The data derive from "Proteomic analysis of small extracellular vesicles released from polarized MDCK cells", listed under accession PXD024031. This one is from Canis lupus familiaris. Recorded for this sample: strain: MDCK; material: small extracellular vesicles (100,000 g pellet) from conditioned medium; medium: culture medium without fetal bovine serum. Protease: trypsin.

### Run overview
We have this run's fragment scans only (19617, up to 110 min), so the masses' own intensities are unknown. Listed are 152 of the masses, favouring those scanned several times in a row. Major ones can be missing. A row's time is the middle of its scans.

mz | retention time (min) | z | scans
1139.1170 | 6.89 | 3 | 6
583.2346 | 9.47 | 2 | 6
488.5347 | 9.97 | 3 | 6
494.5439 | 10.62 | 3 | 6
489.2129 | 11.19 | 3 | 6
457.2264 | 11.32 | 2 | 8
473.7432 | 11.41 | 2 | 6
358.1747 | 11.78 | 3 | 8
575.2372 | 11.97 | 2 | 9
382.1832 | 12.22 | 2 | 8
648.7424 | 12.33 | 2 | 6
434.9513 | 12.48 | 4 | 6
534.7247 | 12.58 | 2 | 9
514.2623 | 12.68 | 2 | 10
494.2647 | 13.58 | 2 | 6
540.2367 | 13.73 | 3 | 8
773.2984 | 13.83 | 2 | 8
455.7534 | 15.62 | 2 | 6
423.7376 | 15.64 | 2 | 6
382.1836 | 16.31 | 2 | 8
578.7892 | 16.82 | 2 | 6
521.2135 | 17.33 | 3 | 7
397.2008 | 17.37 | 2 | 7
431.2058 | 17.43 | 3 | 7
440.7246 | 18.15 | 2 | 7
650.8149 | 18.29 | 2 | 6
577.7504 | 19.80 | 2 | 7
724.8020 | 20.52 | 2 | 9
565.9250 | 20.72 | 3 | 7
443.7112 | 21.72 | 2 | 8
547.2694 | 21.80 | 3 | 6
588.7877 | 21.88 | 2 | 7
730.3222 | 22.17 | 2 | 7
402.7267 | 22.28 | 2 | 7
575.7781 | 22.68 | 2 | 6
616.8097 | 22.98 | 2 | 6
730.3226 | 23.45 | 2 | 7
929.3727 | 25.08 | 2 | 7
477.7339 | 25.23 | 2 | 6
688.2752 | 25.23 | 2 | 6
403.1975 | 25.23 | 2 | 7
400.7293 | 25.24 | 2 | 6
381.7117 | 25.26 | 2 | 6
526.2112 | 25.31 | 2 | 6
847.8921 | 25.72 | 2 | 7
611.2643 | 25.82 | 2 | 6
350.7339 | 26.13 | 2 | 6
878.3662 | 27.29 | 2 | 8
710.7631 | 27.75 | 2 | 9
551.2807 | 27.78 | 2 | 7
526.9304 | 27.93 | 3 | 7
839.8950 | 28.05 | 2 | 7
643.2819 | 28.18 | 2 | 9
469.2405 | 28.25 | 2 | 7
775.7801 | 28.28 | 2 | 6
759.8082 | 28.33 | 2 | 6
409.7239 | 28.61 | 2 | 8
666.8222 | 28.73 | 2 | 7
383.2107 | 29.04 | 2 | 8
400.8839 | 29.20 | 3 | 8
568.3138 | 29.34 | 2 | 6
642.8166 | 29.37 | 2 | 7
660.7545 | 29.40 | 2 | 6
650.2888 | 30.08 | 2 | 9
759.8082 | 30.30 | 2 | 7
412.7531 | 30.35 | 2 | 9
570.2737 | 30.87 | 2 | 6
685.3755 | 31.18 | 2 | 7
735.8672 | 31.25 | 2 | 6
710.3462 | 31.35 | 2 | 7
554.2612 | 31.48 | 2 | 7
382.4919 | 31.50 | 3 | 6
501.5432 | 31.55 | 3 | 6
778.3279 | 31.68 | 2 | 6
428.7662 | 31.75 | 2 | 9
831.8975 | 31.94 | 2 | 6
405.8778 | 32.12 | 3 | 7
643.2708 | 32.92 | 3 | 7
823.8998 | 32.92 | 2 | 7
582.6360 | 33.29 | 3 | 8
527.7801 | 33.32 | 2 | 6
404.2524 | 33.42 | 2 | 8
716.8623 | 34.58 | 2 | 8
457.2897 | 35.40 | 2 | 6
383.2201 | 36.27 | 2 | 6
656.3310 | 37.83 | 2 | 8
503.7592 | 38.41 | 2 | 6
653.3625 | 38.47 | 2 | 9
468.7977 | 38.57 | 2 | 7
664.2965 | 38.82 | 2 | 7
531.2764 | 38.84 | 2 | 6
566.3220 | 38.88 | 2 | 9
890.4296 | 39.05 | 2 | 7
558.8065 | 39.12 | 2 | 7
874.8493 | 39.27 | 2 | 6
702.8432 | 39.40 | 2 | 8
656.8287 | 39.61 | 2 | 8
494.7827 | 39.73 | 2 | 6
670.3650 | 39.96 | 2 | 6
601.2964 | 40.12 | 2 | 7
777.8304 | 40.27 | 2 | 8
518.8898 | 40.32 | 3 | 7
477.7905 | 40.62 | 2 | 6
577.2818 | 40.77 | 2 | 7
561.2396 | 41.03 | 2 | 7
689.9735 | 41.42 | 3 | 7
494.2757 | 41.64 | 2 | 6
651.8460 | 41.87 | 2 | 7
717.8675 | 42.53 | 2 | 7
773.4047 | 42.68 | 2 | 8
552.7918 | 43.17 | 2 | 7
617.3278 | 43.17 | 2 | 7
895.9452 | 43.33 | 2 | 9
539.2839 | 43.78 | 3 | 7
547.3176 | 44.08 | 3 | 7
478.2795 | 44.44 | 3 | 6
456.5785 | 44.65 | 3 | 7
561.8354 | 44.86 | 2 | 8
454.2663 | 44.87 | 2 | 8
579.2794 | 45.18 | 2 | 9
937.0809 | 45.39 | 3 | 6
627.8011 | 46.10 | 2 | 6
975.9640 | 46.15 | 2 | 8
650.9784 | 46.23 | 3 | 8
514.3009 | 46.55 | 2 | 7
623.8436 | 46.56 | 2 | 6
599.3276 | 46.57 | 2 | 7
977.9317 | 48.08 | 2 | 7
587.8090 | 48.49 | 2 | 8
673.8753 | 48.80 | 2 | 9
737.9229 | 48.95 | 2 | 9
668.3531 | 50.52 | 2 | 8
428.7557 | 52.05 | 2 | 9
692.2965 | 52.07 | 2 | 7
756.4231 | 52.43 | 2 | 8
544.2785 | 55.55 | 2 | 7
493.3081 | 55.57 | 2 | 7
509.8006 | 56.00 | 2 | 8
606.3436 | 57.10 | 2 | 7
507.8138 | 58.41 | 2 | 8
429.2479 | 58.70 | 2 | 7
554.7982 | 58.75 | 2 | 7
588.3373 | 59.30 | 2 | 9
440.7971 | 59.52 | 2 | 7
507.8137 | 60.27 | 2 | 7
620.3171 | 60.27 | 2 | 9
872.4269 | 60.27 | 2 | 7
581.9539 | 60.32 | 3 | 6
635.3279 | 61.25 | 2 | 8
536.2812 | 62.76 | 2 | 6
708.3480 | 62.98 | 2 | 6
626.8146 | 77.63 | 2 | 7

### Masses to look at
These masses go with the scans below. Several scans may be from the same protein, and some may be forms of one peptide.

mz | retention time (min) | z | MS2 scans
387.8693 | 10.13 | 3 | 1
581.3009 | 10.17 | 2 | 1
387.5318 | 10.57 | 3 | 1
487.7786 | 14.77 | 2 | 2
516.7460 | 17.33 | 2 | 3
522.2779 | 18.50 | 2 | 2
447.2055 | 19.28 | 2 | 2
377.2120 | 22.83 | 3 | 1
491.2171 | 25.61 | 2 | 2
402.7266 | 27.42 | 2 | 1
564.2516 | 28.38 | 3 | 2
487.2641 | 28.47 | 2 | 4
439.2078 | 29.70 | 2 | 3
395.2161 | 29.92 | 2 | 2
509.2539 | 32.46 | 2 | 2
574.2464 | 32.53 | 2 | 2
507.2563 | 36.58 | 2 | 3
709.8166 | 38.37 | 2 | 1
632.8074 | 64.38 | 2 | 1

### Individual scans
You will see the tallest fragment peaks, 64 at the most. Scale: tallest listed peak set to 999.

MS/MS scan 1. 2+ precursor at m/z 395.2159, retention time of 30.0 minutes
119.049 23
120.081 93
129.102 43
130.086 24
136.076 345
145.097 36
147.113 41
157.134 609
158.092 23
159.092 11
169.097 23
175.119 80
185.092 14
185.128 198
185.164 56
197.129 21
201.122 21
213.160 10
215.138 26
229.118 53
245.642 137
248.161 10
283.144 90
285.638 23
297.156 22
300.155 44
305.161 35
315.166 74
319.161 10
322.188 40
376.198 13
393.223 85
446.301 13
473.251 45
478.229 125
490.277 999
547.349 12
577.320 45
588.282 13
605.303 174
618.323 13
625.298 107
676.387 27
Proposed sequence: ALDPAFR
P(correct): 0.99
Peak annotations: 120.081 Imm-F, 157.134 a2, 158.092 y1-NH3, 169.097 PA internal, 175.119 y1, 185.128 b2, 201.122 LD-CO internal, 229.118 LD internal, 245.642 y4^2, 300.155 b3, 305.161 y2-NH3, 322.188 y2, 376.198 y3-NH3, 393.223 y3, 473.251 y4-NH3, 490.277 y4, 588.282 y5-NH3, 605.303 y5

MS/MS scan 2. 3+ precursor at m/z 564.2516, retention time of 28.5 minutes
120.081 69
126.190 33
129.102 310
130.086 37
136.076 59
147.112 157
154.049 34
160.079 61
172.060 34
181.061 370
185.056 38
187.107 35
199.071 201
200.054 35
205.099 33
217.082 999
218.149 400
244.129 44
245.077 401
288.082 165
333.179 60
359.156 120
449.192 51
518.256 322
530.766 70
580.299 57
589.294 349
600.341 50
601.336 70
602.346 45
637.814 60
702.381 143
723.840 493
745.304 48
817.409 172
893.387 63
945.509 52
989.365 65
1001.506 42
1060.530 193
Proposed sequence: DEGDDVDKDLAGQDAK
P(correct): 0.99
Peak annotations: 129.102 y1-H2O, 130.086 y1-NH3, 147.112 y1, 217.082 a2, 218.149 y2, 244.129 DK internal, 245.077 b2, 288.082 GDD internal, 333.179 y3, 359.156 DKD internal, 518.256 y5, 530.766 y10^2, 580.299 y11^2, 589.294 y6, 637.814 y12^2, 702.381 y7, 723.840 y14^2, 817.409 y8, 945.509 y9, 989.365 b9, 1060.530 y10

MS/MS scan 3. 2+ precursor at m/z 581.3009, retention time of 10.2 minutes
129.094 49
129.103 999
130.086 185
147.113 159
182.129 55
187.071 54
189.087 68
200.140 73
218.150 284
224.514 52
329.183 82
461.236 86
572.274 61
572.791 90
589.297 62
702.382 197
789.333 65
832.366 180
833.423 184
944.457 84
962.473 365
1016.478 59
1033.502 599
Proposed sequence: KAEMLQNEAK
P(correct): 0.99
Peak annotations: 129.103 y1-H2O, 130.086 y1-NH3, 147.113 y1, 182.129 b2-H2O, 200.140 b2, 218.150 y2, 329.183 b3, 461.236 y4, 572.274 y5-NH3, 572.791 precursor-NH3^2, 589.297 y5, 702.382 y6, 833.423 y7, 944.457 b8, 962.473 y8, 1016.478 y9-NH3, 1033.502 y9

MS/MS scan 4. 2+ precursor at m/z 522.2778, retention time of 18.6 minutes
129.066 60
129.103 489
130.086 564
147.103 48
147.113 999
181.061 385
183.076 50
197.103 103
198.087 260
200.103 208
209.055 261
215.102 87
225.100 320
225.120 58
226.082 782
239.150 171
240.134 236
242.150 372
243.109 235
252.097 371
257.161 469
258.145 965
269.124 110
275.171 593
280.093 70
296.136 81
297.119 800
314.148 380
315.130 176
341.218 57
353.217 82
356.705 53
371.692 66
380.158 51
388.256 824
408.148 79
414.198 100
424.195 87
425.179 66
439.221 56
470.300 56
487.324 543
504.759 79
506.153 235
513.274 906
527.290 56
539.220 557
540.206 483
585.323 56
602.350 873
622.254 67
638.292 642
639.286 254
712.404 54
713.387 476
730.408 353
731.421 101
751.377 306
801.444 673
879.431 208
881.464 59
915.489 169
Proposed sequence: QNAQDVLQK
P(correct): 0.99
Peak annotations: 129.103 y1-H2O, 130.086 y1-NH3, 147.113 y1, 200.103 AQ internal, 215.102 DV internal, 225.100 b2-H2O, 226.082 b2-NH3, 242.150 LQ internal, 243.109 b2, 257.161 y2-H2O, 258.145 y2-NH3, 275.171 y2, 296.136 b3-H2O, 297.119 b3-NH3, 314.148 b3, 315.130 AQD internal, 341.218 VLQ internal, 356.705 y6-H2O^2, 388.256 y3, 414.198 AQDV internal, 424.195 b4-H2O, 425.179 b4-NH3, 470.300 y4-NH3, 487.324 y4, 513.274 precursor-H2O^2, 539.220 b5-H2O, 540.206 b5-NH3, 585.323 y5-NH3, 602.350 y5, 638.292 b6-H2O, 712.404 y6-H2O, 713.387 y6-NH3, 730.408 y6, 751.377 b7-H2O, 801.444 y7, 879.431 b8-H2O, 915.489 y8

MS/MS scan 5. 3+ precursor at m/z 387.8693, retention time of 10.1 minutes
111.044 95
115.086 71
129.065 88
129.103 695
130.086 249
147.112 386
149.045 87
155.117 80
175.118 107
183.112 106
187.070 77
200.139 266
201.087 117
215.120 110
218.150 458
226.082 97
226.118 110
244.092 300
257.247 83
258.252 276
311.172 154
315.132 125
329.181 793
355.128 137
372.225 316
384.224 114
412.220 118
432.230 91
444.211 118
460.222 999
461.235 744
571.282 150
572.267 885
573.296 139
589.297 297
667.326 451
The same neutral mass as scan 3, in a different charge state and at about the same time. Recurring here: scan 3's b2, b3, y1, y2, y4 and y5.
Proposed sequence: KAEMLQNEAK
P(correct): 0.99
Peak annotations: 129.103 y1-H2O, 130.086 y1-NH3, 147.112 y1, 183.112 b2-NH3, 200.139 b2, 201.087 AE internal, 218.150 y2, 226.082 NE-H2O internal, 244.092 NE internal, 311.172 b3-H2O, 315.132 NEA internal, 329.181 b3, 432.230 a4, 444.211 y4-NH3, 460.222 b4, 461.235 y4, 571.282 y5-H2O, 572.267 y5-NH3, 589.297 y5

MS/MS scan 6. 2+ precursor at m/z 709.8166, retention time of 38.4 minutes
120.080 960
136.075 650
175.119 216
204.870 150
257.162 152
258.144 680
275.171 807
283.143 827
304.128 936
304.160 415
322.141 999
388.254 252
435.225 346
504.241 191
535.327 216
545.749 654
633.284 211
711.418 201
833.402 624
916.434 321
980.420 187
Proposed sequence: YFQM[+15.9949]SLEAEER
P(correct): 0.95
Peak annotations: 120.080 Imm-F, 136.075 Imm-Y, 175.119 y1, 283.143 a2, 304.160 y2, 504.241 y4, 545.749 y9-H2O^2, 633.284 y5, 833.402 y7, 916.434 y8-CH4SO, 980.420 y8

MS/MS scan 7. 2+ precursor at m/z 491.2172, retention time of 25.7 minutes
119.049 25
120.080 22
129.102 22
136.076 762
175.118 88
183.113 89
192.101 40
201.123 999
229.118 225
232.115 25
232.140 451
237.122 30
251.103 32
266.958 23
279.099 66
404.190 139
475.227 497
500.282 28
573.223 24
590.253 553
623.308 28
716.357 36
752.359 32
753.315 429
Proposed sequence: DLYDAGDGR
P(correct): 0.99
Peak annotations: 136.076 Imm-Y, 175.118 y1, 201.123 a2, 229.118 b2, 232.140 y2, 251.103 YD-CO internal, 279.099 YD internal, 404.190 y4, 475.227 y5, 573.223 y6-NH3, 590.253 y6, 753.315 y7

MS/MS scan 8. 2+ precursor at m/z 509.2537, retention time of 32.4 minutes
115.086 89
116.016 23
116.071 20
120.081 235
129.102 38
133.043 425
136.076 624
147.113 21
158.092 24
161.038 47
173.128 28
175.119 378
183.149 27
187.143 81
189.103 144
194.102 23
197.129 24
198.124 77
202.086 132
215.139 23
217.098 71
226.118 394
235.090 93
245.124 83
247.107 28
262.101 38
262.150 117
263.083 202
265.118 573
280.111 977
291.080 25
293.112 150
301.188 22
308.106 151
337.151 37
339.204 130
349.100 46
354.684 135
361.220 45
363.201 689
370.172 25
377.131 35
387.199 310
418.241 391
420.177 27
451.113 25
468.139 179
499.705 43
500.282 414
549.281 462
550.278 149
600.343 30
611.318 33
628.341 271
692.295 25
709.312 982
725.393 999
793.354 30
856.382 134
Proposed sequence: YEPQLPDR
P(correct): 0.98
Peak annotations: 136.076 Imm-Y, 158.092 y1-NH3, 175.119 y1, 198.124 PQ-CO internal, 226.118 PQ internal, 265.118 a2, 293.112 b2, 339.204 PQL internal, 354.684 y6-NH3^2, 363.201 y6^2, 370.172 y3-NH3, 387.199 y3, 500.282 y4, 611.318 y5-NH3, 628.341 y5, 725.393 y6
Probably co-isolated: C[+57.0215]FC[+57.0215]MGVSR (2+), giving 262.150 y2, 308.106 b2, 361.220 y3, 418.241 y4, 468.139 b3, 549.281 y5, 709.312 y6, 856.382 y7

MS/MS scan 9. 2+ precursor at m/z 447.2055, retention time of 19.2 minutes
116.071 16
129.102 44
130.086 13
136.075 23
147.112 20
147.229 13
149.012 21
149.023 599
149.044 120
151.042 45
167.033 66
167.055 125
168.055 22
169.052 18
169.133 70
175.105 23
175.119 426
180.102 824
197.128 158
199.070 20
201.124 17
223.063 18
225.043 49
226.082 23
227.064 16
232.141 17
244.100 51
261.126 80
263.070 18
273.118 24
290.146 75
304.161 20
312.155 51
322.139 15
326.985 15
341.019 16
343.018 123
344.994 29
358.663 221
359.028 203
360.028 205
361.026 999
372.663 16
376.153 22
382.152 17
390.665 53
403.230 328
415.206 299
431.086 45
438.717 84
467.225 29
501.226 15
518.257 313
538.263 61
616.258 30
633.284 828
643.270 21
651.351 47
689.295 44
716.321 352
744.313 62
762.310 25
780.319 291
Proposed sequence: LM[+15.9949]DDLDR
P(correct): 0.95
Could also be: IM[+15.9949]DDLDR [0.05]
Peak annotations (top candidate): 175.119 y1, 197.128 b2-CH4SO, 261.126 b2, 273.118 y2-NH3, 290.146 y2, 312.155 b3-CH4SO, 358.663 y6-CH4SO^2, 376.153 b3, 382.152 y6-NH3^2, 390.665 y6^2, 403.230 y3, 415.206 precursor-CH4SO^2, 501.226 y4-NH3, 518.257 y4, 616.258 y5-NH3, 633.284 y5, 716.321 y6-CH4SO, 762.310 y6-H2O, 780.319 y6

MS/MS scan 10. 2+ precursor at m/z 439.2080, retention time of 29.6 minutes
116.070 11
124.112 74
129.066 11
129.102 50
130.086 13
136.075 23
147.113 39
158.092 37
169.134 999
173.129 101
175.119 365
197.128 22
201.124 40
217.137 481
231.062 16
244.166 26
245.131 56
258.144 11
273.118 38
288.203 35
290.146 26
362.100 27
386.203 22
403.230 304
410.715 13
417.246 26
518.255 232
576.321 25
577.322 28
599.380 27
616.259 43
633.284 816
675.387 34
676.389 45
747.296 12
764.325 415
Compared with scan 9, this peptide measures about 15.99 Da lighter. Shared peaks include scan 9's y1, y2, y3, y4 and y5. Shifted by that mass: that scan's b2 to 245.131, y6 to 764.325.
Proposed sequence: LMDDLDR
P(correct): 0.95
Could also be: IMDDLDR [0.05]
Peak annotations (top candidate): 158.092 y1-NH3, 175.119 y1, 217.137 a2, 231.062 DD internal, 245.131 b2, 273.118 y2-NH3, 290.146 y2, 362.100 MDD internal, 386.203 y3-NH3, 403.230 y3, 518.255 y4, 616.259 y5-NH3, 633.284 y5, 747.296 y6-NH3, 764.325 y6

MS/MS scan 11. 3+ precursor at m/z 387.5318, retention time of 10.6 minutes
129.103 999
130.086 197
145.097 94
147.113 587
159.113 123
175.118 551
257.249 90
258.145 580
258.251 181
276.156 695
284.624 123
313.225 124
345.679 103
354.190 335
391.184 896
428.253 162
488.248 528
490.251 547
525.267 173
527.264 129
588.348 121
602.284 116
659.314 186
Proposed sequence: KALDNEVDEK
P(correct): 0.99
Peak annotations: 129.103 y1-H2O, 130.086 y1-NH3, 147.113 y1, 258.145 y2-H2O, 276.156 y2, 313.225 b3, 391.184 y3, 428.253 b4, 490.251 y4, 525.267 b5-NH3

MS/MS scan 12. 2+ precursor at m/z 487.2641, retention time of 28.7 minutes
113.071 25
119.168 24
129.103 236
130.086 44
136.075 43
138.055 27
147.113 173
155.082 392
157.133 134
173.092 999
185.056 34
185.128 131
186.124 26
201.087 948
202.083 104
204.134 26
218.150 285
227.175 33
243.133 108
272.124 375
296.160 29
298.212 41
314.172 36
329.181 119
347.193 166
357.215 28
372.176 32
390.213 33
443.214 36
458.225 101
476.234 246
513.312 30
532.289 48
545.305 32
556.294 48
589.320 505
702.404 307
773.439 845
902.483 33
Proposed sequence: AEALLEEAK
P(correct): 0.99
Peak annotations: 129.103 y1-H2O, 130.086 y1-NH3, 147.113 y1, 157.133 AL-CO internal, 173.092 a2, 185.128 AL internal, 201.087 b2, 218.150 y2, 227.175 LL internal, 243.133 LE internal, 272.124 b3, 296.160 EAL-H2O internal, 298.212 ALL internal, 314.172 EAL internal, 329.181 y3-H2O, 347.193 y3, 372.176 LEE internal, 443.214 LEEA internal, 458.225 y4-H2O, 476.234 y4, 589.320 y5, 702.404 y6, 773.439 y7, 902.483 y8

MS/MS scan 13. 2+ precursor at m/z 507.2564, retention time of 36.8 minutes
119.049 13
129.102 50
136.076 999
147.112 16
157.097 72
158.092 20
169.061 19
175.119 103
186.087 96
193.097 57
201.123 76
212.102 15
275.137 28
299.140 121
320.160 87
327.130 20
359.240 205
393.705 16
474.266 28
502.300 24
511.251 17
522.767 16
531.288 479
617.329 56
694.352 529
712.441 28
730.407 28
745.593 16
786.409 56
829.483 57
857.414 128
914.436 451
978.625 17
Proposed sequence: VGYYGDALR
P(correct): 0.99
Peak annotations: 129.102 a2, 136.076 Imm-Y, 157.097 b2, 158.092 y1-NH3, 175.119 y1, 320.160 b3, 359.240 y3, 474.266 y4, 531.288 y5, 694.352 y6, 857.414 y7, 914.436 y8
Probably co-isolated: GQVLDVVER (2+), giving 186.087 b2, 502.300 y4, 617.329 y5, 730.407 y6, 829.483 y7

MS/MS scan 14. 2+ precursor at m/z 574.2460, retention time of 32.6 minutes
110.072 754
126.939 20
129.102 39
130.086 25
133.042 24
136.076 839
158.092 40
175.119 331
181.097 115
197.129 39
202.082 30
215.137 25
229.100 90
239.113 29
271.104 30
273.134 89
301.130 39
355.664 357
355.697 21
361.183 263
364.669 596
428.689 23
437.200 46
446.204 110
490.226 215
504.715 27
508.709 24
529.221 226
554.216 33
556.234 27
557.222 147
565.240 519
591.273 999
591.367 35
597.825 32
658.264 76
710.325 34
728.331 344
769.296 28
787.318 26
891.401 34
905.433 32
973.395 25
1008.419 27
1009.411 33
Proposed sequence: C[+39.9949]LYHTEGER
P(correct): 0.75
Peak annotations: 110.072 Imm-H, 136.076 Imm-Y, 158.092 y1-NH3, 175.119 y1, 229.100 a2, 239.113 HT internal, 273.134 YH-CO internal, 301.130 YH internal, 355.664 y6-H2O^2, 361.183 y3, 364.669 y6^2, 437.200 y7-H2O^2, 446.204 y7^2, 490.226 y4, 529.221 a4, 557.222 b4, 565.240 precursor-H2O^2, 591.273 y5, 658.264 b5, 710.325 y6-H2O, 728.331 y6, 769.296 b6-H2O, 787.318 b6, 891.401 y7

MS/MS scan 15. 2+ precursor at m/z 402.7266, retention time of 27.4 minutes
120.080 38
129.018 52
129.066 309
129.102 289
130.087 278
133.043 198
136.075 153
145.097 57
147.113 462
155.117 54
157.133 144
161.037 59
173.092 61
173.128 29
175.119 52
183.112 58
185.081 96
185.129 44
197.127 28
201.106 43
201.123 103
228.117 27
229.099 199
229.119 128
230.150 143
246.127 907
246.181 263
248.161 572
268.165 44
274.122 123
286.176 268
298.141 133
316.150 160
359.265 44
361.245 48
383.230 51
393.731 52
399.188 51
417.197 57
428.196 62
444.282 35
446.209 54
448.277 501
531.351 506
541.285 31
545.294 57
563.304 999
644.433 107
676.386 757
Proposed sequence: GALDSITK
P(correct): 0.99
Peak annotations: 129.066 b2, 129.102 y1-H2O, 130.087 y1-NH3, 147.113 y1, 157.133 AL-CO internal, 173.128 SI-CO internal, 183.112 SI-H2O internal, 185.129 AL internal, 201.123 SI internal, 229.119 LD internal, 230.150 y2-H2O, 248.161 y2, 298.141 LDS-H2O internal, 316.150 LDS internal, 361.245 y3, 417.197 DSIT internal, 448.277 y4, 545.294 y5-H2O, 563.304 y5, 676.386 y6

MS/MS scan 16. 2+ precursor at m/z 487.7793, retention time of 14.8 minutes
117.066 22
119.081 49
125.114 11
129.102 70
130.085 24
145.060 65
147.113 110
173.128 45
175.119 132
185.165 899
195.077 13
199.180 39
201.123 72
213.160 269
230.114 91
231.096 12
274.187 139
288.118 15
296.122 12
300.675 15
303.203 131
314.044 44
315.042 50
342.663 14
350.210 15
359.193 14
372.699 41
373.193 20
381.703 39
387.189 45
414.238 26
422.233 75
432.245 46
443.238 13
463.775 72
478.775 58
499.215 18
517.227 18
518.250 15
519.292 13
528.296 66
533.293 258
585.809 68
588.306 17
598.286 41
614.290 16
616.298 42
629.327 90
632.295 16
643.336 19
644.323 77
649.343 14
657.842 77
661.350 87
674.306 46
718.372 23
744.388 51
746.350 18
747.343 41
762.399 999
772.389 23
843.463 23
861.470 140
Proposed sequence: none found

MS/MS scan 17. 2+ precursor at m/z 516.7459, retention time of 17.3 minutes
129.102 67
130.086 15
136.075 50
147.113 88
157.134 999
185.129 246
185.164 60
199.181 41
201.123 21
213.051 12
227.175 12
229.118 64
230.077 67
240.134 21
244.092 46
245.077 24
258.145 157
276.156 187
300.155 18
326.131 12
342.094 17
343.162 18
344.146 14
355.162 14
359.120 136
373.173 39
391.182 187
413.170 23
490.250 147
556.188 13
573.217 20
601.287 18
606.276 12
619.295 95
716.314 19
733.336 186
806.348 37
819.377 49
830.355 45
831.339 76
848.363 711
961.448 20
Against scan 11, the neutral mass is about 128.10 Da lighter. Shared peaks include scan 11's y1, y2, y3 and y4. Shifted by that mass: scan 11's b3 to 185.129 (b2 here), b4 to 300.155 (b3 here).
Proposed sequence: ALDNEVDEK
P(correct): 0.99
Peak annotations: 129.102 y1-H2O, 130.086 y1-NH3, 147.113 y1, 157.134 a2, 185.129 b2, 201.123 LD-CO internal, 229.118 LD internal, 230.077 DN internal, 244.092 NE internal, 245.077 DE internal, 258.145 y2-H2O, 276.156 y2, 300.155 b3, 343.162 LDN internal, 344.146 EVD internal, 359.120 DNE internal, 373.173 y3-H2O, 391.182 y3, 490.250 y4, 601.287 y5-H2O, 619.295 y5, 716.314 y6-NH3, 733.336 y6, 830.355 y7-H2O, 831.339 y7-NH3, 848.363 y7, 961.448 y8

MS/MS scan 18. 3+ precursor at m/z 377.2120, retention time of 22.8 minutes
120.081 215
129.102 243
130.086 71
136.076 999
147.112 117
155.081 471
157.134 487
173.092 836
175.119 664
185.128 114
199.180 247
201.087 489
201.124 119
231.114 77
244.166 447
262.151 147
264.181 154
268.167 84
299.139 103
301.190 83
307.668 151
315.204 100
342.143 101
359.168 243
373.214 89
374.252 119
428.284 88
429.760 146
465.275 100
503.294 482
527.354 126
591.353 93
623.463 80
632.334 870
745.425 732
Compared with scan 12, the neutral mass is about 156.10 Da heavier. Shared peaks include that scan's b2. Shifted by that mass: that scan's y2 to 374.252 (y3 here), y3 to 503.294 (y4 here), y4 to 632.334 (y5 here), y5 to 745.425 (y6 here).
Proposed sequence: AEALLEEAKR
P(correct): 0.99
Peak annotations: 157.134 AL-CO internal, 173.092 a2, 175.119 y1, 185.128 AL internal, 201.087 b2, 307.668 y5-H2O^2, 373.214 y6^2, 374.252 y3, 429.760 y7^2, 465.275 y8^2, 503.294 y4, 632.334 y5, 745.425 y6

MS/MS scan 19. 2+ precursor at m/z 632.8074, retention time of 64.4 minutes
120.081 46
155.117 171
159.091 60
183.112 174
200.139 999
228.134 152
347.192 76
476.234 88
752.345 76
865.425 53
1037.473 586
Proposed sequence: NIGDLFEEAEK
P(correct): 0.99
Peak annotations: 120.081 Imm-F, 200.139 a2, 228.134 b2, 347.192 y3, 476.234 y4, 752.345 y6, 865.425 y7, 1037.473 y9

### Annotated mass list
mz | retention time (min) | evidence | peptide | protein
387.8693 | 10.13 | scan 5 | KAEMLQNEAK | LAMB1
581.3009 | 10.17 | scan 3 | KAEMLQNEAK | LAMB1
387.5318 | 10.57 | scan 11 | KALDNEVDEK | LAMB1
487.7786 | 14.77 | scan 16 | unknown | -
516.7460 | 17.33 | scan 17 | ALDNEVDEK | LAMB1
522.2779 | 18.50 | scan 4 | QNAQDVLQK | LAMB1
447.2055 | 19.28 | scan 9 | LM[+15.9949]DDLDR | S100A8
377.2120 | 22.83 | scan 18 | AEALLEEAKR | LAMB1
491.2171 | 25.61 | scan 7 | DLYDAGDGR | ANXA13
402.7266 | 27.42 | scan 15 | GALDSITK | LAMB1
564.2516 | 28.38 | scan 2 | DEGDDVDKDLAGQDAK | ANXA13
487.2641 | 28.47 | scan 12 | AEALLEEAK | LAMB1
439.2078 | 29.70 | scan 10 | LMDDLDR | S100A8
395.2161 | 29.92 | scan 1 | ALDPAFR | LAMB1
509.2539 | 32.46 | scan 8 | YEPQLPDR | LAMB1
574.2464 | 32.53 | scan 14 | C[+39.9949]LYHTEGER (uncertain) | LAMB1, if the peptide is right
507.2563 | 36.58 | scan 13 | VGYYGDALR | LAMB1
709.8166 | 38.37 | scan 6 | YFQM[+15.9949]SLEAEER | LAMB1
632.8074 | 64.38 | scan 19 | NIGDLFEEAEK | LAMB1

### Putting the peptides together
- Scans 1, 3, 4, 5, 6, 8, 11, 12, 13, 15, 17, 18 and 19: 12 peptides of Laminin subunit beta-1 (LAMB1, A0A8C0PGS7). These scans cover residues 320-326, 757-764, 1155-1163, 1386-1396, 1457-1475, 1618-1626, 1712-1721, 1829-1838 and 1859-1868 of its 1927 residues. Scan 14 may belong here too.
- Scans 2 and 7: 2 peptides of Annexin (ANXA13, A0A8P0TS97). These scans cover residues 222-246 of its 377 residues.